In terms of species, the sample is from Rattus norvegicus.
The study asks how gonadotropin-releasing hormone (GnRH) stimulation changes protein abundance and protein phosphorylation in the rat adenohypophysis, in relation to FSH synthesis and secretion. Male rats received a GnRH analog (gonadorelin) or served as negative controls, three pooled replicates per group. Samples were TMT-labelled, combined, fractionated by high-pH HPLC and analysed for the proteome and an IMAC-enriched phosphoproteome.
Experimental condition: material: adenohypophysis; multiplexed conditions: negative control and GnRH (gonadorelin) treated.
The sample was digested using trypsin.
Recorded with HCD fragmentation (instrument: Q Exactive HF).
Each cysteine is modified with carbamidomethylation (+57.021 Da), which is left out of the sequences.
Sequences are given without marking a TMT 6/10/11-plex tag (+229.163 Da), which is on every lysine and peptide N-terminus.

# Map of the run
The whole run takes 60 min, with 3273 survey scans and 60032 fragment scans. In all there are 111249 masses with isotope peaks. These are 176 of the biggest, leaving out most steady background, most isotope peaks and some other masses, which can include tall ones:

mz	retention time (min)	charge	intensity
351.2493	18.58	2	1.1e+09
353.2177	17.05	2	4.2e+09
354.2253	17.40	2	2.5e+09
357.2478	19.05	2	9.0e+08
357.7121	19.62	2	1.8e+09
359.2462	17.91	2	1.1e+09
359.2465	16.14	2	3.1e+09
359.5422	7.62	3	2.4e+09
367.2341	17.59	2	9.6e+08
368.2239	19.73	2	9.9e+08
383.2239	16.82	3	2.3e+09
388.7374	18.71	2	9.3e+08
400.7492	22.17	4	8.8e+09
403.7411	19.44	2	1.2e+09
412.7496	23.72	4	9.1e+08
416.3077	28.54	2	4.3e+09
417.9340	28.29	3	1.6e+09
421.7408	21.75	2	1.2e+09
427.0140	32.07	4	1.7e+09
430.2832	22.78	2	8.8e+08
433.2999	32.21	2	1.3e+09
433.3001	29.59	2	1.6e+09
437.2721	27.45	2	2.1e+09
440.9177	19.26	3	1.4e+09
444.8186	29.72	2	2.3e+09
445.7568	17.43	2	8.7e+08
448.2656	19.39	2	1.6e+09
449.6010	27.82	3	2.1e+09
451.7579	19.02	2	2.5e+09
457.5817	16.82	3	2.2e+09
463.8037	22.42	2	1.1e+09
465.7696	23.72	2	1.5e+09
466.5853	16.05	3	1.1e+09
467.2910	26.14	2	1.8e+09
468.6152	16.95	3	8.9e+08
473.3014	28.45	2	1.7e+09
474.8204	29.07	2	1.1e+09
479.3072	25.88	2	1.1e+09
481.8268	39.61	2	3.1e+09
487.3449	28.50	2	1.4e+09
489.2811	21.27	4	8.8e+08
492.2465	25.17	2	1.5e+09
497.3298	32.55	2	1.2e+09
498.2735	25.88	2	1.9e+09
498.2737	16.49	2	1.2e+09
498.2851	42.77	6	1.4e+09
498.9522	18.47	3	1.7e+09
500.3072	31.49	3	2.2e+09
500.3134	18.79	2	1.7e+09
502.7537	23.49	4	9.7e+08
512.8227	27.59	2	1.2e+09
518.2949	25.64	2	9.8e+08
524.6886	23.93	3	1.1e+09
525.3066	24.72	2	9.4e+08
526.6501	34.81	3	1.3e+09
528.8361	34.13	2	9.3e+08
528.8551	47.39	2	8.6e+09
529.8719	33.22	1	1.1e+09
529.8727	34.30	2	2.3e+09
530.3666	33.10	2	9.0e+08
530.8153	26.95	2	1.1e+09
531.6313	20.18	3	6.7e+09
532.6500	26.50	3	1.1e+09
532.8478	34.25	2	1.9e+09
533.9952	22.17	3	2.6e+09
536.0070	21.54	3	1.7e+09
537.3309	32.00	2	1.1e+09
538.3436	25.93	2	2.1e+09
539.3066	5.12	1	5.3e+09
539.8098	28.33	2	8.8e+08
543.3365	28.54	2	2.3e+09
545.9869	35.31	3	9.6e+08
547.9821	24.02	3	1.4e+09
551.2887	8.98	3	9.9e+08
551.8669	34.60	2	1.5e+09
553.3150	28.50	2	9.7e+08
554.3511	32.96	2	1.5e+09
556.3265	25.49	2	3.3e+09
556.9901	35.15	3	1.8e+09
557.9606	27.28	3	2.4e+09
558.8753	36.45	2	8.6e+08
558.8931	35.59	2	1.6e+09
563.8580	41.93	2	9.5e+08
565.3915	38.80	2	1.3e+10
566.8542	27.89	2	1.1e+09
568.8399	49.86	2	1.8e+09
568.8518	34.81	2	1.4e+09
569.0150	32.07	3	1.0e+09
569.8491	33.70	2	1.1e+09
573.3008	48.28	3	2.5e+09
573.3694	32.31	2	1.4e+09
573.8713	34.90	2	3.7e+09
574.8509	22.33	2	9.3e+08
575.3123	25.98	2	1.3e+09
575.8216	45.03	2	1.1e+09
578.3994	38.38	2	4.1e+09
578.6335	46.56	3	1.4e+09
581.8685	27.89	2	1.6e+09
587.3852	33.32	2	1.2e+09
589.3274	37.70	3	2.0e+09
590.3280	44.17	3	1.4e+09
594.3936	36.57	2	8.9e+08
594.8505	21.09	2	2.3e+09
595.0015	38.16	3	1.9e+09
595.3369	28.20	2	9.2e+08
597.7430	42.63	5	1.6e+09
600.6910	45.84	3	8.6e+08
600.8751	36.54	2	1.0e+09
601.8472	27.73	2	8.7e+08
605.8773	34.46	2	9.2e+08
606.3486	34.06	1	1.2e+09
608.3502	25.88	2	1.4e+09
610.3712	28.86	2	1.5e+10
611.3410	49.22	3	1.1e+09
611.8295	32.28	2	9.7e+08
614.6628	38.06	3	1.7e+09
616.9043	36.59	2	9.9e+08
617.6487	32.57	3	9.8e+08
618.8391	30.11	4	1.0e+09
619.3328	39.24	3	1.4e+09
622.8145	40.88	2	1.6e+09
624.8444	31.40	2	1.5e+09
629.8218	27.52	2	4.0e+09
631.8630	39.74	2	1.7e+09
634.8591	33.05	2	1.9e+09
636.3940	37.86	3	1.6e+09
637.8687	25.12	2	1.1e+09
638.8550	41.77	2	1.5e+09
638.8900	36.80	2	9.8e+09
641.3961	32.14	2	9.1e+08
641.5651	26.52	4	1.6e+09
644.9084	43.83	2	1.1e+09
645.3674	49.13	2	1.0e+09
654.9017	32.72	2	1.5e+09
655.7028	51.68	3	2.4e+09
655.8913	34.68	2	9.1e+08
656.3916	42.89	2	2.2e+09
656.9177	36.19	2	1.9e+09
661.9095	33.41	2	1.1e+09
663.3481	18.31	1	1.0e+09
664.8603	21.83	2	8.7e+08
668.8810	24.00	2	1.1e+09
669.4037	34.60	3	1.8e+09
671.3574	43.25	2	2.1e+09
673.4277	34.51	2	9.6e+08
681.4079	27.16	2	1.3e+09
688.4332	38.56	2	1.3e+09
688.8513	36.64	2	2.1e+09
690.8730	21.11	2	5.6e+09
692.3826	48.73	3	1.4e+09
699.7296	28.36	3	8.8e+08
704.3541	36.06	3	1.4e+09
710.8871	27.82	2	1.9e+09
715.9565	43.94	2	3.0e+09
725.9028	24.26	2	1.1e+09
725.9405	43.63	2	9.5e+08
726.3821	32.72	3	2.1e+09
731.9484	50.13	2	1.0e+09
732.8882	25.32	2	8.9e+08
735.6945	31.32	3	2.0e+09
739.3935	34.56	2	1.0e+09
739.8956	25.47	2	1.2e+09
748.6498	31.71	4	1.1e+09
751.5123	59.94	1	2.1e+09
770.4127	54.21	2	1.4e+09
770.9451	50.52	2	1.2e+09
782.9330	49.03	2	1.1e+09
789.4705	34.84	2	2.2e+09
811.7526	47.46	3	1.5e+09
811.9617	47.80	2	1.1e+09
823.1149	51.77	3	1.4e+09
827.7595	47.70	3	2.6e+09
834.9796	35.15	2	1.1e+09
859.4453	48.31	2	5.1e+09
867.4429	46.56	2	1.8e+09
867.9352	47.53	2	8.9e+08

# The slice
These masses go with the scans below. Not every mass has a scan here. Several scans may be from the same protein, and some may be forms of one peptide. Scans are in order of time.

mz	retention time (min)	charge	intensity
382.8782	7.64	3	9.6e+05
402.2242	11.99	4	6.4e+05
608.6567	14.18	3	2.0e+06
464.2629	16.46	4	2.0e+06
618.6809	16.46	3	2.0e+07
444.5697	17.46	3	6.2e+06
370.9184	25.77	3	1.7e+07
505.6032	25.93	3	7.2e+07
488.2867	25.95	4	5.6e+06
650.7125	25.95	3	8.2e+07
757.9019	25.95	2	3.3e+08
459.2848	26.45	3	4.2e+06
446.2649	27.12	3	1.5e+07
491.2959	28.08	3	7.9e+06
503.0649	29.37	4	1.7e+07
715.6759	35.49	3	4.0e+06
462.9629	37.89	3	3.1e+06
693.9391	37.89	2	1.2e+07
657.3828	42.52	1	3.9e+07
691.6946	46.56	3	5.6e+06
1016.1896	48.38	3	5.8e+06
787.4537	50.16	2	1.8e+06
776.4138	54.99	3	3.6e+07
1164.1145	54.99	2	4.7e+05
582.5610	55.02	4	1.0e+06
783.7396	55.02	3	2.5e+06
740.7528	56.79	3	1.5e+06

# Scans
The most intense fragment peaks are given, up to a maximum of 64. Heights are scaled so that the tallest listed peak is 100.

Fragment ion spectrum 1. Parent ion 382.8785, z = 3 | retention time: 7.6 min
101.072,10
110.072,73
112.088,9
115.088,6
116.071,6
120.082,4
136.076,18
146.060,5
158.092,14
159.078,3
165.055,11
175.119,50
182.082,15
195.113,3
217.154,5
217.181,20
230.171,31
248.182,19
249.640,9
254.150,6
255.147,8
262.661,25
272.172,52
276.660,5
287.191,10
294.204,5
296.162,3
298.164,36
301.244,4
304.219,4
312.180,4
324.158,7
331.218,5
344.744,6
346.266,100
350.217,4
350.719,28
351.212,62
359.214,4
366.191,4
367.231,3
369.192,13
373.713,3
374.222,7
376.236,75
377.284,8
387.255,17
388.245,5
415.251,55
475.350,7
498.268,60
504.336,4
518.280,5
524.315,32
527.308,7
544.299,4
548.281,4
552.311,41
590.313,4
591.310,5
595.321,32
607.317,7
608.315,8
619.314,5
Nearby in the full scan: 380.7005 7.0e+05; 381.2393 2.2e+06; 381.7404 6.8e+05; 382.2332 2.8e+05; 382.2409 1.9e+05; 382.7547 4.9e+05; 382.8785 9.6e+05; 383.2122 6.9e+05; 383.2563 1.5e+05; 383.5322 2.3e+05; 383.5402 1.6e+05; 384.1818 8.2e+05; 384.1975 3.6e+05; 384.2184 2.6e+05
What each peak is:
- 112.088: R-NH3 immonium
- 120.082: F immonium
- 136.076: Y immonium
- 158.092: y1-NH3
- 175.119: y1
- 230.171: intact tag
- 276.660: y4++
- 312.180: y5++
- 552.311: y4
- 595.321: b3
Likeliest peptide: FM[Oxidation]ATYLR (toss-up)
From: Protein kinase C epsilon type (Prkce, P09216) (or a close relative), if the peptide is right

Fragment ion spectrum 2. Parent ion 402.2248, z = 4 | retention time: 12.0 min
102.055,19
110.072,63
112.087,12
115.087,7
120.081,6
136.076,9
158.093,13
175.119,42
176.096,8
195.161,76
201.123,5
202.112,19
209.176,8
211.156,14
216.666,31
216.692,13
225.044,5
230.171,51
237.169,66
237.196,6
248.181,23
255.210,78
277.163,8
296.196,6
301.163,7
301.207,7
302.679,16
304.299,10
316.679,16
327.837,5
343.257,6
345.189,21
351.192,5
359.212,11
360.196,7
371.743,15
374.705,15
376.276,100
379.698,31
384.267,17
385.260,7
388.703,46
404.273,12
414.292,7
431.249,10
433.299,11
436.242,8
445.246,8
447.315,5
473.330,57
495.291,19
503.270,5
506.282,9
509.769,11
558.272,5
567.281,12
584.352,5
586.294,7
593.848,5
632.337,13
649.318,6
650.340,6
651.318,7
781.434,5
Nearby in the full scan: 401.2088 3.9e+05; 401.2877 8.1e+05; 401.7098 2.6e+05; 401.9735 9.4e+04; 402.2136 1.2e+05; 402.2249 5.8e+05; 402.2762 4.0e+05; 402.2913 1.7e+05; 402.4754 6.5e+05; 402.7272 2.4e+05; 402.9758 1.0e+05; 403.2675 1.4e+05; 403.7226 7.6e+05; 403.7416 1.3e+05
What each peak is:
- 102.055: E immonium
- 110.072: H immonium
- 201.123: int SL
- 230.171: intact tag
- 237.169: y2++
- 316.679: b4++
- 345.189: b5++
- 376.276: y1
- 379.698: b6-H2O++
- 388.703: b6++
- 436.242: b7-H2O++
- 445.246: b7++
- 473.330: y2
- 495.291: b3
- 509.769: b8++
- 558.272: b9-H2O++
- 567.281: b9++
Likeliest peptide: HGAHGSLEDPK (near certain)
From: Ubiquitin-associated domain-containing protein 1 (Ubac1, Q5XIR9)

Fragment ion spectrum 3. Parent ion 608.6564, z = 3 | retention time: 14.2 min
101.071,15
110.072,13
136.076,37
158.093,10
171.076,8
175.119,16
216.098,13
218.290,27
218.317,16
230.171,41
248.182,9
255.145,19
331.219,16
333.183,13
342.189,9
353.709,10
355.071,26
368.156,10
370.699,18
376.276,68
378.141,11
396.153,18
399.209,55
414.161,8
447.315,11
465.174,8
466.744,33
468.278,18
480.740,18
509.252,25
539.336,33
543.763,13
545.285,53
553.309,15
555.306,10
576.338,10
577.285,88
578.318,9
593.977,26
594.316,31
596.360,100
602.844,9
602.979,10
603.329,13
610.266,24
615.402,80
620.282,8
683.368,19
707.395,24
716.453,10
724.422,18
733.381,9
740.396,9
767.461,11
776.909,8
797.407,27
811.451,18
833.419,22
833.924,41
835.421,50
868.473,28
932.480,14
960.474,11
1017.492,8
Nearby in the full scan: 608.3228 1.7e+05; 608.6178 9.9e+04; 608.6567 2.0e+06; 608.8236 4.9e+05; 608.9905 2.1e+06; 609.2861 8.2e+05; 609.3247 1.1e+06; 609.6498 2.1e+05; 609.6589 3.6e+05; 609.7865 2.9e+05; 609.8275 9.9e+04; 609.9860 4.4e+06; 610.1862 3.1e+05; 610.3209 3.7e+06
What each peak is:
- 101.071: Q immonium
- 158.093: y1-NH3
- 175.119: y1
- 230.171: intact tag
- 255.145: y2-NH3
- 331.219: a1
- 553.309: b5++
- 602.844: b6++
- 602.979: parent-NH3+++
- 620.282: y5
- 733.381: y10++
- 776.909: b9++
Likeliest peptide: EKCTQVCSTPR (very likely)
From: Kinectin 1 (Ktn1, A0A8I6A4W2)

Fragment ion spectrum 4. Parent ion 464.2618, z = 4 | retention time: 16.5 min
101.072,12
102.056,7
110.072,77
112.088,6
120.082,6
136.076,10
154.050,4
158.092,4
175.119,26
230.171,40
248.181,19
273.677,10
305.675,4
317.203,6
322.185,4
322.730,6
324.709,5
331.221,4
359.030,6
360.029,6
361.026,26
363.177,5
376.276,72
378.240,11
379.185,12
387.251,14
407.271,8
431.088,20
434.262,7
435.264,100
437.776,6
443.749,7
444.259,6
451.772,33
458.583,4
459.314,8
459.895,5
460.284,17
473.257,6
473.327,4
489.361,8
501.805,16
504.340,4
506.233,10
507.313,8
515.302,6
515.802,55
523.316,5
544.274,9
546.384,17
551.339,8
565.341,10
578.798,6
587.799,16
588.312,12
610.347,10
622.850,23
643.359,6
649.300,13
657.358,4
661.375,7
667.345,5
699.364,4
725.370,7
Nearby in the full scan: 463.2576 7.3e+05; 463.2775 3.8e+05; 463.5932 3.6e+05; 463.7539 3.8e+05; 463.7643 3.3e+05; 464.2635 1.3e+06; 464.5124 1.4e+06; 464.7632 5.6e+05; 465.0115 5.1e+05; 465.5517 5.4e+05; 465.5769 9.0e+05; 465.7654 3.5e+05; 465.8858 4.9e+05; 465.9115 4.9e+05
What each peak is:
- 101.072: Q immonium
- 102.056: E immonium
- 230.171: intact tag
- 273.677: y3-CH4SO++
- 305.675: y3++
- 322.730: b2++
- 376.276: y1
- 378.240: b3-H2O++
- 387.251: b3++
- 451.772: b4++
- 459.314: y2-CH4SO
- 515.802: b5++
- 523.316: y2
- 565.341: b6++
- 610.347: y3
- 622.850: b7++
- 657.358: b8-H2O++
- 661.375: y4-CH4SO
- 725.370: y4
Likeliest peptide: GKEEQVDSM[Oxidation]K (near certain)
From: Kinectin 1 (Ktn1, A0A8I6A4W2)

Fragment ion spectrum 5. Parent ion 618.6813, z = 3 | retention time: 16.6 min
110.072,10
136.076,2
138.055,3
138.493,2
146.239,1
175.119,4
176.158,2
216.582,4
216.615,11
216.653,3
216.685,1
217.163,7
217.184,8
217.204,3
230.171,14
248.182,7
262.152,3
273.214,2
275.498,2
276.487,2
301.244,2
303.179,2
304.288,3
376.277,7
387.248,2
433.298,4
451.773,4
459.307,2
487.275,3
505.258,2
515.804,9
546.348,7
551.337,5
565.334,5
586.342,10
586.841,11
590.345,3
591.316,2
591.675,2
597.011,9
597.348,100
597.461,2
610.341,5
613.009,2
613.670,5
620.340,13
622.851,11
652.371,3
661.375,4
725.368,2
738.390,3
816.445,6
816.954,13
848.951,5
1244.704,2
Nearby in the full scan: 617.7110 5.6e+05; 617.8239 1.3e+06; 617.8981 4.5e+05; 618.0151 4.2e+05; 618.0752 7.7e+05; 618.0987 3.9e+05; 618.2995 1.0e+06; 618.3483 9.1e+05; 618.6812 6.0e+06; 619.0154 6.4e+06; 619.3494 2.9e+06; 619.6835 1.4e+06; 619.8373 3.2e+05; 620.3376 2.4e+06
Same neutral mass as scan 4, in a different charge state and at about the same time. Shared peaks include scan 4's b3++, b4++, b5++, b6++, b7++, y1, y3 and y4.
What each peak is:
- 230.171: intact tag
- 376.277: y1
- 387.248: b3++
- 451.773: b4++
- 515.804: b5++
- 546.348: y3-CH4SO
- 565.334: b6++
- 597.348: parent-CH4SO+++
- 610.341: y3
- 613.009: parent-NH3+++
- 622.851: b7++
- 661.375: y4-CH4SO
- 725.368: y4
- 1244.704: b7
Likeliest peptide: GKEEQVDSM[Oxidation]K (very likely)
From: Kinectin 1 (Ktn1, A0A8I6A4W2)

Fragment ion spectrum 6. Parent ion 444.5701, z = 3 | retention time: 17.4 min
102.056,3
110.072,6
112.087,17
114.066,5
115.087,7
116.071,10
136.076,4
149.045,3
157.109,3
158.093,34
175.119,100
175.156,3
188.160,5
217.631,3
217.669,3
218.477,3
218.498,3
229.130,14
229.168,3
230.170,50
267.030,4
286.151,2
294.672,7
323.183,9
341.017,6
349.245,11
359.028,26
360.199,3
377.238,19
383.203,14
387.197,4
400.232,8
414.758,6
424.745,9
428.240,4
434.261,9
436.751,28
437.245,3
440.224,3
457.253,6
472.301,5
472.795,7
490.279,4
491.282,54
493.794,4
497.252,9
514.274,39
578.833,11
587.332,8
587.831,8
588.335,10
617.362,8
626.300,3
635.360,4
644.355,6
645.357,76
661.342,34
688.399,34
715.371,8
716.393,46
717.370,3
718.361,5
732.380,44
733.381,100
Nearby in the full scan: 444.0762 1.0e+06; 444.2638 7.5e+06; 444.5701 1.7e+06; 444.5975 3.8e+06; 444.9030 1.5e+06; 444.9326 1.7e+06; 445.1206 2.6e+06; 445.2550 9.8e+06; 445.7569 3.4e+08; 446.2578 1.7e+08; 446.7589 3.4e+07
What each peak is:
- 102.056: E immonium
- 110.072: H immonium
- 112.087: R-NH3 immonium
- 136.076: Y immonium
- 157.109: y1-H2O
- 158.093: y1-NH3
- 175.119: y1
- 230.170: intact tag
- 360.199: y3
- 472.301: b2
- 626.300: y5
- 635.360: b3
Likeliest peptide: LEYAEHQGR (very likely)
From: Basic helix-loop-helix ARNT-like protein 1 (Bmal1, Q9EPW1)

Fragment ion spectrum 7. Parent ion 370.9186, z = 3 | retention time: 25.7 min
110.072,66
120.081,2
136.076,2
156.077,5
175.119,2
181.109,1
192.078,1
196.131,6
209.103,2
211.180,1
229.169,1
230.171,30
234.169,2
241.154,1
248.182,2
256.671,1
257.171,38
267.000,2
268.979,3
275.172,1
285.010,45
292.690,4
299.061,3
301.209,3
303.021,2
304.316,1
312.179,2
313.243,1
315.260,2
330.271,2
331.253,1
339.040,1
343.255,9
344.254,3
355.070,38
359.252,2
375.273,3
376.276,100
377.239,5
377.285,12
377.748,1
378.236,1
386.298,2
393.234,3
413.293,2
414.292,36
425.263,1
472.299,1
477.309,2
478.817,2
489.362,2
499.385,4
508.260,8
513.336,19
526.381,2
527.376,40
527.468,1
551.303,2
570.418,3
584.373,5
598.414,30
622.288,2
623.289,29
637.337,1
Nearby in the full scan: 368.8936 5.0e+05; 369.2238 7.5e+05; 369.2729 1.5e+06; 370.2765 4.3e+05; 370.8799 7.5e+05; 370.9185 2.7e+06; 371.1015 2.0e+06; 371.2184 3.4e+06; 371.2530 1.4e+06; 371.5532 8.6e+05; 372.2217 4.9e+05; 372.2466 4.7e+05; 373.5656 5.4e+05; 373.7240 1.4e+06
What each peak is: no assignments
Likeliest peptide: not identified

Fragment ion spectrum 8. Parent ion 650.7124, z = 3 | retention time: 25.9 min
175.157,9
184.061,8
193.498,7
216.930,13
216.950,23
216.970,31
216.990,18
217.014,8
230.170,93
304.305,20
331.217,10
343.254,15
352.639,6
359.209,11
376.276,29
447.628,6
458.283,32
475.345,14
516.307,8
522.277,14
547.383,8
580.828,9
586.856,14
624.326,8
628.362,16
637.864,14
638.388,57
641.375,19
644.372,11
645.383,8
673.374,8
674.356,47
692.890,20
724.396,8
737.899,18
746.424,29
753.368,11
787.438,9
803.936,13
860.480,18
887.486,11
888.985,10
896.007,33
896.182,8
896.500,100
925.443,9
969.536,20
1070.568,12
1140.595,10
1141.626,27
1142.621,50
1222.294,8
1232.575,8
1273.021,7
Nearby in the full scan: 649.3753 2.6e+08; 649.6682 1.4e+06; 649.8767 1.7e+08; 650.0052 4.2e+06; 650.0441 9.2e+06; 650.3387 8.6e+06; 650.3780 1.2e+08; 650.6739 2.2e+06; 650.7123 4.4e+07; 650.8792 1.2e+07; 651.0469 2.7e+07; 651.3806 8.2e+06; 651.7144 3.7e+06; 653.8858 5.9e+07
What each peak is:
- 230.170: intact tag
- 343.254: b1
- 376.276: y1
- 458.283: b2
- 475.345: y2
- 516.307: b5++
- 580.828: b6++
- 637.864: b7++
- 638.388: y7++
- 644.372: parent-H2O+++
- 673.374: b8++
- 674.356: b4
- 737.899: b9++
- 746.424: y9++
- 787.438: b10++
- 803.936: y10++
Likeliest peptide: IDTDKENAEVK as its M+1 isotope (near certain)
From: Kinectin 1 (Ktn1, A0A8I6A4W2)

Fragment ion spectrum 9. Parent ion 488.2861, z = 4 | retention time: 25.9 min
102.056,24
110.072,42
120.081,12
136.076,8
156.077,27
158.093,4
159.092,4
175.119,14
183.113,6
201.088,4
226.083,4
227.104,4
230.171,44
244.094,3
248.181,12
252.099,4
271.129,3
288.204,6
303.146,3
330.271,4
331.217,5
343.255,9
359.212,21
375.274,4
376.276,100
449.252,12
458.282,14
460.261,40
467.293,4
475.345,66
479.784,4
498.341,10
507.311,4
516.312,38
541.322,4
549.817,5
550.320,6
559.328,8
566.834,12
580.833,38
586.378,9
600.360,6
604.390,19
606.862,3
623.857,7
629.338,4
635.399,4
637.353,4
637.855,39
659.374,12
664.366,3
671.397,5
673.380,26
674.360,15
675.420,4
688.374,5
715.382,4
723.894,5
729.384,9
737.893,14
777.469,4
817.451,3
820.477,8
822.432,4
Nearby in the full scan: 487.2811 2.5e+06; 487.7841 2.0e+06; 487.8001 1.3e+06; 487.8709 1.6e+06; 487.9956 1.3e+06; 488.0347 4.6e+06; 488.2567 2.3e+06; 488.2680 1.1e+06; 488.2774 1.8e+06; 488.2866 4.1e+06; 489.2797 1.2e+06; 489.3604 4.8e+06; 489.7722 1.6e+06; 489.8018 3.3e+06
What each peak is:
- 102.056: E immonium
- 201.088: int AE
- 226.083: int EN-H2O
- 230.171: intact tag
- 244.094: int EN
- 343.255: b1
- 376.276: y1
- 458.282: b2
- 475.345: y2
- 507.311: b5-H2O++
- 516.312: b5++
- 541.322: b3-H2O
- 559.328: b3
- 580.833: b6++
- 586.378: y3-H2O
- 604.390: y3
- 629.338: b7-NH3++
- 637.855: b7++
- 664.366: b8-H2O++
- 673.380: b8++
- 674.360: b4
- 675.420: y4
- 729.384: b9-NH3++
- 737.893: b9++
Likeliest peptide: IDTDKENAEVK as its M+1 isotope (near certain)
From: Kinectin 1 (Ktn1, A0A8I6A4W2)

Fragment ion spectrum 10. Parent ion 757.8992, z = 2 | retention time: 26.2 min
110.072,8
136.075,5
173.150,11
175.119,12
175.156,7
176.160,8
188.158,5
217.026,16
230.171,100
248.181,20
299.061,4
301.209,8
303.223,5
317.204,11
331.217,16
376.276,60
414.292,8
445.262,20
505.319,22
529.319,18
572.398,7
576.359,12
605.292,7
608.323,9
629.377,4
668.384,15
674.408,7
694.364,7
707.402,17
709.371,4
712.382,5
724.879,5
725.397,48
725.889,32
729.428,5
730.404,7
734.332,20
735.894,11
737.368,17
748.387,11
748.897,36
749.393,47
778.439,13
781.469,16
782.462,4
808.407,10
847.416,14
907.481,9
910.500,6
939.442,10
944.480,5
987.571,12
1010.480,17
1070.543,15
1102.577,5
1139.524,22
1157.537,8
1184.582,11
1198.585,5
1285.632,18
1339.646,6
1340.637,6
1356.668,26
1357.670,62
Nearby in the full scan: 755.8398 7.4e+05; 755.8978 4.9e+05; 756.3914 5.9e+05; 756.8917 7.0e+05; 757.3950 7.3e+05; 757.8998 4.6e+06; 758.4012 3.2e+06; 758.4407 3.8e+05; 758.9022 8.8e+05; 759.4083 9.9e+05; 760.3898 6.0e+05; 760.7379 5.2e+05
What each peak is:
- 136.075: Y immonium
- 230.171: intact tag
- 317.204: b1
- 376.276: y1
- 445.262: b2
- 505.319: y2
- 576.359: y3
- 608.323: b3
- 707.402: y4
- 709.371: a4
- 737.368: b4
- 748.897: parent-H2O++
- 749.393: parent-NH3++
- 778.439: y5
- 808.407: b5
- 907.481: y6
- 939.442: b6
- 1010.480: b7
- 1070.543: y7
- 1139.524: b8
- 1198.585: y8
Likeliest peptide: SQYEAMAEK (near certain)
From: Keratin, type I cytoskeletal 19 (Krt19, Q63279) (or a close relative)

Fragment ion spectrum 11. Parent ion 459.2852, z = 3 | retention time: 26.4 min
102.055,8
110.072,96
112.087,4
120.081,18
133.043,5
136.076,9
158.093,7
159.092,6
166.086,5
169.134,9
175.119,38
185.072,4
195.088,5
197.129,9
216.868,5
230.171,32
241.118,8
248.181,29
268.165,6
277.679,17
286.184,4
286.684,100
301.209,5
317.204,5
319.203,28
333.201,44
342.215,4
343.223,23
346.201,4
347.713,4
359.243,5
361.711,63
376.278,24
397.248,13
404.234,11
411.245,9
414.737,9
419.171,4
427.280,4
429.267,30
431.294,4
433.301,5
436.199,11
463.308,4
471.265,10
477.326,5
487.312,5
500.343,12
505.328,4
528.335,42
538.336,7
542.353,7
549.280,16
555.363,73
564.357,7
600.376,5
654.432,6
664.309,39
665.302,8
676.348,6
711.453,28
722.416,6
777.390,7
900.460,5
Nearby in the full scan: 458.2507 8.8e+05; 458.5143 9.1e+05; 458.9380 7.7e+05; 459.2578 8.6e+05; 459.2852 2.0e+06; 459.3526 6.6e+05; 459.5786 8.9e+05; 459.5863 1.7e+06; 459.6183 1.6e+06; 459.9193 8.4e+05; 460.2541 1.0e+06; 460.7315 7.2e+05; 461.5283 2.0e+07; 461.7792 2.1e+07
What each peak is:
- 110.072: H immonium
- 112.087: R-NH3 immonium
- 158.093: y1-NH3
- 169.134: int VP-CO
- 175.119: y1
- 195.088: int HG
- 197.129: int VP
- 230.171: intact tag
- 268.165: int PVA
- 301.209: b1
- 319.203: y6-NH3++
- 333.201: b4++
- 342.215: y3-NH3
- 347.713: y7-NH3++
- 359.243: y3
- 361.711: b5++
- 411.245: b6++
- 429.267: b2
- 500.343: a3
- 528.335: b3
- 538.336: y5-NH3
- 555.363: y5
- 654.432: y6
- 711.453: y7
- 722.416: b5
Likeliest peptide: AQVHGVPVALR (near certain)
From: AP-5 complex subunit beta-1 (Ap5b1, D3ZVB0)

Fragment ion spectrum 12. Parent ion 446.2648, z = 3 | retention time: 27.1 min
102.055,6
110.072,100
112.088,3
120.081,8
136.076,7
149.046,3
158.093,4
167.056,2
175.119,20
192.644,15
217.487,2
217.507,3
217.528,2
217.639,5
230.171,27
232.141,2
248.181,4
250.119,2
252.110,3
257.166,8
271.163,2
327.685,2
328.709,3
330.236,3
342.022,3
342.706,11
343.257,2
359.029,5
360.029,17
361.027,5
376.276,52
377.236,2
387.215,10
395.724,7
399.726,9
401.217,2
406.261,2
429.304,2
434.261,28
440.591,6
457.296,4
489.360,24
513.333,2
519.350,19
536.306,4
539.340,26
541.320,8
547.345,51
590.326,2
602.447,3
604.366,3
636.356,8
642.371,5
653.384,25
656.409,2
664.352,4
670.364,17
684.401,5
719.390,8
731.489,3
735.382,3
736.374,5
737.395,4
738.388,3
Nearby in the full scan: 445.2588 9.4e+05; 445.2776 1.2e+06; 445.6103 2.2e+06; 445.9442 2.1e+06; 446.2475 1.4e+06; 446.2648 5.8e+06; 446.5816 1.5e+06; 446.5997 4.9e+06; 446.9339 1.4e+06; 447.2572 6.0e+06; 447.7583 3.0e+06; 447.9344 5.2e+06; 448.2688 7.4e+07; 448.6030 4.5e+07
What each peak is:
- 110.072: H immonium
- 120.081: F immonium
- 136.076: Y immonium
- 230.171: intact tag
- 252.110: int HN
- 342.706: b4++
- 376.276: y1
- 377.236: b1
- 387.215: y4-NH3++
- 395.724: y4++
- 399.726: b5++
- 406.261: a2
- 434.261: b2
- 440.591: parent-NH3+++
- 519.350: a3
- 539.340: y2
- 547.345: b3
- 636.356: y3-NH3
- 653.384: y3
- 656.409: a4
- 684.401: b4
Likeliest peptide: FGIHNYK (near certain)
From: Protein kinase C epsilon type (Prkce, P09216)

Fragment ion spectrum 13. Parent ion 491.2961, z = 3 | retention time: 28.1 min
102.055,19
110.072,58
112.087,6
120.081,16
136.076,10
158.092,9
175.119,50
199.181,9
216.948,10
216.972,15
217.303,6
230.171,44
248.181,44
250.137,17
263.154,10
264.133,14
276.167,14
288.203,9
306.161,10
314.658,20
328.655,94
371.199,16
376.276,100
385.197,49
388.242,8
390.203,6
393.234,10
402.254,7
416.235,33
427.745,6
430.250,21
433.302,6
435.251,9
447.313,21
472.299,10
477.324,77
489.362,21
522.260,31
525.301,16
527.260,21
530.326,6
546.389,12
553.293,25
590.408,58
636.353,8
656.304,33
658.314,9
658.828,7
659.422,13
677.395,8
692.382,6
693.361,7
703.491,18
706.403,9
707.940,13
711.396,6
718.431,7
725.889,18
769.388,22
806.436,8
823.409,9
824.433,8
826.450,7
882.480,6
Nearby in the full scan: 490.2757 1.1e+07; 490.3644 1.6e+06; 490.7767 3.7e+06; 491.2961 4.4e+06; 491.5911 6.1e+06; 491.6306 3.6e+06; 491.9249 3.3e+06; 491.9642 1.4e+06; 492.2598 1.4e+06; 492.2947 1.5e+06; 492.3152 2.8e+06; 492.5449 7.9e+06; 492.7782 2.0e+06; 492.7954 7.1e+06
What each peak is:
- 102.055: E immonium
- 110.072: H immonium
- 230.171: intact tag
- 264.133: b2++
- 328.655: b3++
- 376.276: y1
- 385.197: b4++
- 390.203: b1
- 477.324: y2
- 527.260: b2
- 590.408: y3
- 656.304: b3
- 703.491: y4
- 769.388: b4
- 882.480: b5
Likeliest peptide: CHELIITK (near certain)
From: Protein kinase C epsilon type (Prkce, P09216)

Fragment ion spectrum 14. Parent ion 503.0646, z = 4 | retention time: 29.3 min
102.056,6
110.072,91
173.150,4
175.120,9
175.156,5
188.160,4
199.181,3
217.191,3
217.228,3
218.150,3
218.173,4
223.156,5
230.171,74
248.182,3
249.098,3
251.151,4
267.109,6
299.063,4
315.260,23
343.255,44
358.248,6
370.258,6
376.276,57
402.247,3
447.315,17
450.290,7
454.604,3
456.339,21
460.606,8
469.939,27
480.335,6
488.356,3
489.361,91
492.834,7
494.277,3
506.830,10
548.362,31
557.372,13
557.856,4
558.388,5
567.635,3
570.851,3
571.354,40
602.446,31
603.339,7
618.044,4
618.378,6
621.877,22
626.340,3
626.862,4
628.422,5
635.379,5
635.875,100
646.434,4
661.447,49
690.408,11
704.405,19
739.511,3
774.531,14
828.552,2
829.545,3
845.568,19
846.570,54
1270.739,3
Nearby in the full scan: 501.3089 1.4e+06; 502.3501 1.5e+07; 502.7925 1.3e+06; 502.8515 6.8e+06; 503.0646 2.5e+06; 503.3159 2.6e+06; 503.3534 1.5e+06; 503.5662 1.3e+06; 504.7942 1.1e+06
What each peak is:
- 102.056: E immonium
- 110.072: H immonium
- 223.156: int HI-CO
- 230.171: intact tag
- 249.098: int EH-H2O
- 251.151: int HI
- 267.109: int EH
- 358.248: b2++
- 370.258: y4++
- 376.276: y1
- 450.290: b4++
- 469.939: b8+++
- 489.361: y2
- 506.830: b5++
- 571.354: b6++
- 602.446: y3
- 635.875: b7++
- 704.405: b8++
- 739.511: y4
- 1270.739: b7
Likeliest peptide: QKPSLEEHIIK (near certain)
From: Kinectin 1 (Ktn1, A0A8I6A4W2)

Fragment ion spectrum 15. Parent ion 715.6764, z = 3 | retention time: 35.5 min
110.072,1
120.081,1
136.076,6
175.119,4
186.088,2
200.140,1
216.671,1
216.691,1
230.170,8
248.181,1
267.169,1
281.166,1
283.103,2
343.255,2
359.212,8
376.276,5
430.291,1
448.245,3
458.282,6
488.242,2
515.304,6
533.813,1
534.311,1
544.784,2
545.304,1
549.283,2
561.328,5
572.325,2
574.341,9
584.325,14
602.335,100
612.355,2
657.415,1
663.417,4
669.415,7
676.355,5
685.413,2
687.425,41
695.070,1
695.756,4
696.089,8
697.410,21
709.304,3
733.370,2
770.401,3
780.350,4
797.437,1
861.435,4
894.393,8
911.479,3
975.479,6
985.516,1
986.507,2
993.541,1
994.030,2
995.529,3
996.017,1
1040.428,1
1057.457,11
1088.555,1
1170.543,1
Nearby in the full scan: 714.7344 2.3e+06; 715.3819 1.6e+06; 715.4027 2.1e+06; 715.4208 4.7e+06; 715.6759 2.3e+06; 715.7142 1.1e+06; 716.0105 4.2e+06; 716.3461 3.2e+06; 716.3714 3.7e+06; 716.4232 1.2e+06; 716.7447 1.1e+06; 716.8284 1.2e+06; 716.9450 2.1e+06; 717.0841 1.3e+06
What each peak is:
- 136.076: Y immonium
- 175.119: y1
- 230.170: intact tag
- 448.245: b2
- 549.283: y4
- 561.328: b3
- 612.355: b4-CH4SO
- 676.355: b4
- 733.370: b5
- 780.350: y6
- 797.437: b6-CH4SO
- 861.435: b6
- 894.393: y7
- 911.479: b7-CH4SO
- 975.479: b7
- 1040.428: y8-NH3
- 1057.457: y8
- 1088.555: b8
- 1170.543: y9
Likeliest peptide: M[Oxidation]ALDGQNIYNACCTLR (near certain)
From: Polypyrimidine tract-binding protein 3 (Ptbp3, Q9Z118)

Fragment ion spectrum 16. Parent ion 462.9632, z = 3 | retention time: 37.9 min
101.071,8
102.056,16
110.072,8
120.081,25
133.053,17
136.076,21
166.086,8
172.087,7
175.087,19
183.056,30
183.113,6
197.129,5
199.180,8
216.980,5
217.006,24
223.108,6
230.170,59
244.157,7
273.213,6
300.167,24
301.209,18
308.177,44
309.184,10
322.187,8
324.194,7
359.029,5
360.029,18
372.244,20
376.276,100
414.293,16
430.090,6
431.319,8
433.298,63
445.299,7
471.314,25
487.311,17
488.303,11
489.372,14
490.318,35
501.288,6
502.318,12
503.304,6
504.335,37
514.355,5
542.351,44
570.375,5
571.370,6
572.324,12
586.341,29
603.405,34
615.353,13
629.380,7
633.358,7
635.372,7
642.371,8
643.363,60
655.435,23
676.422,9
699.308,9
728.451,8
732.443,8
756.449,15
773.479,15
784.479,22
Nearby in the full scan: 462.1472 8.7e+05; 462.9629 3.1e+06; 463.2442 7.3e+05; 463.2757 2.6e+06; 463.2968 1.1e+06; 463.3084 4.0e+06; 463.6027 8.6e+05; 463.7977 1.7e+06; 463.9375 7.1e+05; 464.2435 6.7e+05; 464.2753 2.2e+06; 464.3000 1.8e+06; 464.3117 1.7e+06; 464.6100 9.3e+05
What each peak is:
- 101.071: Q immonium
- 102.056: E immonium
- 230.170: intact tag
- 244.157: y2-NH3++
- 273.213: a1
- 301.209: b1
- 376.276: y1
- 414.293: b2
- 487.311: y2-NH3
- 504.335: y2
- 514.355: a3
- 542.351: b3
- 603.405: y3
- 655.435: b4
- 732.443: y4
- 784.479: b5
Likeliest peptide: ALQLEVQK (near certain)
From: Kinectin 1 (Ktn1, A0A8I6A4W2)

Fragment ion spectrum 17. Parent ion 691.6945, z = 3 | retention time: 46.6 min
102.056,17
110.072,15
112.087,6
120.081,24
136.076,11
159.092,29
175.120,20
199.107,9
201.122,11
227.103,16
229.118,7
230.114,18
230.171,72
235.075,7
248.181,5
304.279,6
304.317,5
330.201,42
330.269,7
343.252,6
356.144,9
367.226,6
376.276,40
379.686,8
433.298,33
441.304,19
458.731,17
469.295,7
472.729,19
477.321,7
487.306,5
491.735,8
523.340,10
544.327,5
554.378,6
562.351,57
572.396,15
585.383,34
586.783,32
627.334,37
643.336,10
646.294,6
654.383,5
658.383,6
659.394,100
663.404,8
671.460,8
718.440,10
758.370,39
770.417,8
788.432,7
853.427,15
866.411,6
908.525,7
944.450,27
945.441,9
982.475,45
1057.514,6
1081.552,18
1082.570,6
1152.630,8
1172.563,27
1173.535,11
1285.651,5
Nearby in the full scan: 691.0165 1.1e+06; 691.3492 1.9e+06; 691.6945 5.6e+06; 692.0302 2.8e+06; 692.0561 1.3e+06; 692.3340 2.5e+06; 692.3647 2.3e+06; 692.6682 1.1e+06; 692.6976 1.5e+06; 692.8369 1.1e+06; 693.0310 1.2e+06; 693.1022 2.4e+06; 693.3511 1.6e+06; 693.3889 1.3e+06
What each peak is:
- 102.056: E immonium
- 110.072: H immonium
- 120.081: F immonium
- 159.092: W immonium
- 199.107: int EP-CO
- 201.122: int ID-CO
- 227.103: int EP
- 229.118: int ID
- 230.171: intact tag
- 330.201: y4++
- 356.144: int EPE
- 367.226: b1
- 376.276: y1
- 379.686: b4++
- 433.298: y2
- 472.729: b5++
- 544.327: y3-H2O
- 586.783: b7++
- 643.336: b3
- 659.394: y4
- 758.370: b4
- 770.417: y5-H2O
- 788.432: y5
- 944.450: b5
- 1172.563: b7
- 1285.651: b8
Likeliest peptide: HFEDWIDLEPEGK (near certain)
From: Protein kinase C epsilon type (Prkce, P09216)

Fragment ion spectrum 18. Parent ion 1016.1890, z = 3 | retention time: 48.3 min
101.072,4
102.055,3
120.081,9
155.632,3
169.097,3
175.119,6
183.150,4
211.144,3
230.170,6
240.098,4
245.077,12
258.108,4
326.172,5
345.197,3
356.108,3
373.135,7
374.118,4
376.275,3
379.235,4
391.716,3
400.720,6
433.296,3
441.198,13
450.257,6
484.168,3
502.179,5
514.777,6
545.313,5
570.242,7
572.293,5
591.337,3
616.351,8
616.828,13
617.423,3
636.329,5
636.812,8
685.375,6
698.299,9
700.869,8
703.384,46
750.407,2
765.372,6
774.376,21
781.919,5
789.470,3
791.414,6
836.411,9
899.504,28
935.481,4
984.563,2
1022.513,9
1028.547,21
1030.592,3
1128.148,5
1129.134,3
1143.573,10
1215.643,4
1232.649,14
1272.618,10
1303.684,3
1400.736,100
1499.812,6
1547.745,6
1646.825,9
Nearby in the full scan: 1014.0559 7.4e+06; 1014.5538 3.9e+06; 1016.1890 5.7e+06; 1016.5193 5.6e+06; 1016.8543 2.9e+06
What each peak is:
- 101.072: Q immonium
- 102.055: E immonium
- 120.081: F immonium
- 169.097: int PA
- 175.119: y1
- 183.150: int PL-CO
- 211.144: int PL
- 230.170: intact tag
- 240.098: int EQ-H2O
- 245.077: int ED
- 258.108: int EQ
- 326.172: int PVE
- 356.108: int EDE-H2O
- 373.135: int DEQ
- 374.118: int EDE
- 379.235: int PAPL
- 441.198: int PVED
- 502.179: int EDEQ
- 545.313: b3
- 570.242: int PVEDE
- 616.351: b4
- 616.828: y12++
- 636.329: y6
- 685.375: b5-H2O
- 698.299: int PVEDEQ
- 700.869: y14++
- 703.384: b5
- 750.407: y15++
- 765.372: y7
- 836.411: y8
- 899.504: b7
- 935.481: y9
- 1022.513: y10
- 1028.547: b8
- 1143.573: b9
- 1232.649: y12
- 1272.618: b10
- 1303.684: y13
- 1400.736: y14
- 1499.812: y15
- 1547.745: b12
- 1646.825: b13
Likeliest peptide: LSDASPVEDEQFVPAPLSVAETSSSVR (near certain)
From: Kinectin 1 (Ktn1, A0A8I6A4W2)

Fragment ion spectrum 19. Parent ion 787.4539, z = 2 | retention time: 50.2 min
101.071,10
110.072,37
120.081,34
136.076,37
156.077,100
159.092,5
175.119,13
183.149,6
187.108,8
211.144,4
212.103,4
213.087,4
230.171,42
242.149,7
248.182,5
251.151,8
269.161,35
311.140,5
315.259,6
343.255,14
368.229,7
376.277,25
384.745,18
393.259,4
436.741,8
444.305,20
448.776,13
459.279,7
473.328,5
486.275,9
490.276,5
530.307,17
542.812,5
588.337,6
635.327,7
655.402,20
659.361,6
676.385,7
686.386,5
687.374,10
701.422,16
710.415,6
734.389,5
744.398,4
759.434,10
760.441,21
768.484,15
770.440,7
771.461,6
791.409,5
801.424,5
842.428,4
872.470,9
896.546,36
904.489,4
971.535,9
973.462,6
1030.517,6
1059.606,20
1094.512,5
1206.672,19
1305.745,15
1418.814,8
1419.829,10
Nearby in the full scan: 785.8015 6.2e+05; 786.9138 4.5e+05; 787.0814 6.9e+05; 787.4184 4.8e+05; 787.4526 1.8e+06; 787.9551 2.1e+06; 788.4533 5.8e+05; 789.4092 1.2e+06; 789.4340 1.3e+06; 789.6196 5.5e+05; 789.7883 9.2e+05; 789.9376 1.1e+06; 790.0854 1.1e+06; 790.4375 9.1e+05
What each peak is:
- 101.071: Q immonium
- 110.072: H immonium
- 120.081: F immonium
- 136.076: Y immonium
- 156.077: y1
- 212.103: int PN
- 230.171: intact tag
- 242.149: int LQ
- 251.151: y2-H2O
- 269.161: y2
- 311.140: int YF
- 315.259: a1
- 343.255: b1
- 368.229: y3
- 444.305: b2
- 655.402: b4
- 768.484: b5
- 896.546: b6
- 1059.606: b7
- 1206.672: b8
- 1305.745: b9
- 1418.814: b10
Likeliest peptide: LTPNLQYFVLH (near certain)
From: Rab proteins geranylgeranyltransferase component A 1 (Chm, P37727)

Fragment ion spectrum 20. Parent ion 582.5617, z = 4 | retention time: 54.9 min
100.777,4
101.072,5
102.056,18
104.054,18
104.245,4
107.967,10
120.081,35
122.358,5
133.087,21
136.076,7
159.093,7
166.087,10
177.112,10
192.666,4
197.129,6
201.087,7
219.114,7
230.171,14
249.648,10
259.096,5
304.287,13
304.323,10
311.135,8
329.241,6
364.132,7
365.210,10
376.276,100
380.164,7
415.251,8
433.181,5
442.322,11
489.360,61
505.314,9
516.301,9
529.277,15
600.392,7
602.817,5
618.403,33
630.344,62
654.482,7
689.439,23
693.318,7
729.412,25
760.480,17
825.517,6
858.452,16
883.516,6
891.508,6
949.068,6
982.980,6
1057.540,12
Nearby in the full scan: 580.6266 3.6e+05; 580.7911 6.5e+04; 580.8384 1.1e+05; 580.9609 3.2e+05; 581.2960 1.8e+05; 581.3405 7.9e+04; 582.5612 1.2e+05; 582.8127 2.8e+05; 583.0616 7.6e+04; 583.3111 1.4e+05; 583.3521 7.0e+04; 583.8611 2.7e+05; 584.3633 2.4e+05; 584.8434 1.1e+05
What each peak is:
- 101.072: Q immonium
- 102.056: E immonium
- 104.054: M immonium
- 120.081: F immonium
- 201.087: int AE
- 219.114: int AF
- 230.171: intact tag
- 376.276: y1
- 380.164: int FMT
- 415.251: b2
- 489.360: y2
- 516.301: b3
- 600.392: y3-H2O
- 618.403: y3
- 630.344: b4
- 689.439: y4
- 729.412: b5
- 760.480: y5
- 858.452: b6
- 891.508: y6
- 1057.540: b8
Likeliest peptide: NATNVEQAFMTMAAEIK (near certain)
From: Ras-related protein Rab-1B (Rab1b, P10536)

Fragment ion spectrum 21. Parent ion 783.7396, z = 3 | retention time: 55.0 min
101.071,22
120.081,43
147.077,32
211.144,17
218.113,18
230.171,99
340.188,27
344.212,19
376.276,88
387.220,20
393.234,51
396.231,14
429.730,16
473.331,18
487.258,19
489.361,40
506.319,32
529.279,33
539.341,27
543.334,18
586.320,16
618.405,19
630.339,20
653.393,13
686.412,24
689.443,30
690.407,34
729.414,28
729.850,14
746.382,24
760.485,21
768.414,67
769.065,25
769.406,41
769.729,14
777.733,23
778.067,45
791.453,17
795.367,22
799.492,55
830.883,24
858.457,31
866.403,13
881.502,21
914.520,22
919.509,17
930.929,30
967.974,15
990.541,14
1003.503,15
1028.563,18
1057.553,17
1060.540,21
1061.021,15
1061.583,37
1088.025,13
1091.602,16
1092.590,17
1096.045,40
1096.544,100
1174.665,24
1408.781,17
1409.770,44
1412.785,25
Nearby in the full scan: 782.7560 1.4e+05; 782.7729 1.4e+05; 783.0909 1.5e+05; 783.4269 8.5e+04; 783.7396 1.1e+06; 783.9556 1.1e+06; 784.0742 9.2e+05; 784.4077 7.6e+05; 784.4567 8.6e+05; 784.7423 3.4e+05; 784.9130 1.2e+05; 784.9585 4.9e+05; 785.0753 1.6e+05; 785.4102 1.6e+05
What each peak is: no assignments
Likeliest peptide: no confident match

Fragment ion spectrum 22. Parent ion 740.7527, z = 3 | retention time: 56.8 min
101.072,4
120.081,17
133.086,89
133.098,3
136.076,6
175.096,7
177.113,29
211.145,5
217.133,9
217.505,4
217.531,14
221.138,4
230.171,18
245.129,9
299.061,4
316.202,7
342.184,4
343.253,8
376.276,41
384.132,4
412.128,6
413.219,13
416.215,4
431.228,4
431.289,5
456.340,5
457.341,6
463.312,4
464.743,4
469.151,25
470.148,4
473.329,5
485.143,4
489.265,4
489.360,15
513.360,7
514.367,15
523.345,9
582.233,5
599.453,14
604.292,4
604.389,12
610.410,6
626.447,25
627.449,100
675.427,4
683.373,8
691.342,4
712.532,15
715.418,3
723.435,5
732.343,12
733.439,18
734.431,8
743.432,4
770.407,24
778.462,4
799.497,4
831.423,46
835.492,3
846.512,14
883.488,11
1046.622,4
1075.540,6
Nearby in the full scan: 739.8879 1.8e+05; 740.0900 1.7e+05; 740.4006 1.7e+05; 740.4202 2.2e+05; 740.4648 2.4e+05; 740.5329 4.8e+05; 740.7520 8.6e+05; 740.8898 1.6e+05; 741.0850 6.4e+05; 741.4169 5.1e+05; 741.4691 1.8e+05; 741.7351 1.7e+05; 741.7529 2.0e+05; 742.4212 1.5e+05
What each peak is:
- 101.072: Q immonium
- 120.081: F immonium
- 230.171: intact tag
- 376.276: y1
- 431.228: int PFVS
- 489.265: b2
- 489.360: y2
- 604.292: b3
- 604.389: y3
- 715.418: y4-H2O
- 732.343: b4
- 733.439: y4
- 831.423: b5
- 846.512: y5
- 1046.622: y7
- 1075.540: b7
Likeliest peptide: QMDQVPFVSLIEDLK (near certain)
From: Kinectin 1 (Ktn1, A0A8I6A4W2)

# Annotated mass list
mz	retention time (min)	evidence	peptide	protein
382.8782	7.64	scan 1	FM[Oxidation]ATYLR (only a guess)	Prkce (or a close relative), if the peptide is right
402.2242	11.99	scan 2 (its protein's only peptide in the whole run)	HGAHGSLEDPK	Ubac1 (rests on one peptide)
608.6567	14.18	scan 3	EKCTQVCSTPR	Ktn1
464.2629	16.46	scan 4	GKEEQVDSM[Oxidation]K	Ktn1
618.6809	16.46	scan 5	GKEEQVDSM[Oxidation]K	Ktn1
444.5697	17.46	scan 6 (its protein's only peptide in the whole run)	LEYAEHQGR	Bmal1 (rests on one peptide)
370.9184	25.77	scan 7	no label	-
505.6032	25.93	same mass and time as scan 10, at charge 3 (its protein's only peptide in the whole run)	SQYEAMAEK	Krt19 (or a close relative) (rests on one peptide)
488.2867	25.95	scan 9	IDTDKENAEVK as its M+1 isotope	Ktn1
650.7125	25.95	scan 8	IDTDKENAEVK as its M+1 isotope	Ktn1
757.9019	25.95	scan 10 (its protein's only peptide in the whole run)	SQYEAMAEK	Krt19 (or a close relative) (rests on one peptide)
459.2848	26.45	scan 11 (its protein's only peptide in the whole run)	AQVHGVPVALR	Ap5b1 (rests on one peptide)
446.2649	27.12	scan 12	FGIHNYK	Prkce
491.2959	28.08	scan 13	CHELIITK	Prkce
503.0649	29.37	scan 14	QKPSLEEHIIK	Ktn1
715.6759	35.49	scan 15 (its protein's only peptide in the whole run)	M[Oxidation]ALDGQNIYNACCTLR	Ptbp3 (rests on one peptide)
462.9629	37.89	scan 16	ALQLEVQK	Ktn1
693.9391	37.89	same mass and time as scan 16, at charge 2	ALQLEVQK	Ktn1
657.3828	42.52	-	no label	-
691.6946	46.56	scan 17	HFEDWIDLEPEGK	Prkce
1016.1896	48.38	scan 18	LSDASPVEDEQFVPAPLSVAETSSSVR	Ktn1
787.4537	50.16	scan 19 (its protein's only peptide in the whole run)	LTPNLQYFVLH	Chm (rests on one peptide)
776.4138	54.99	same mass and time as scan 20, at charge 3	NATNVEQAFMTMAAEIK	Rab1b
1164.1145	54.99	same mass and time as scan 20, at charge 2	NATNVEQAFMTMAAEIK	Rab1b
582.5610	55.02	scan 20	NATNVEQAFMTMAAEIK	Rab1b
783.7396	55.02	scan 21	no label	-
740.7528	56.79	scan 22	QMDQVPFVSLIEDLK	Ktn1

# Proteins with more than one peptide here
- Scans 3, 4, 5, 8, 9, 14, 16, 18 and 22: 7 peptides of Kinectin 1 (Ktn1, A0A8I6A4W2). These scans cover residues 86-112, 121-131, 275-285, 711-718, 788-802, 873-882 and 892-902 of its 1325 residues.
- Scans 12, 13 and 17: 3 peptides of Protein kinase C epsilon type (Prkce, P09216). These scans cover residues 112-124, 212-219 and 245-251 of its 737 residues. Scan 1 may belong here too.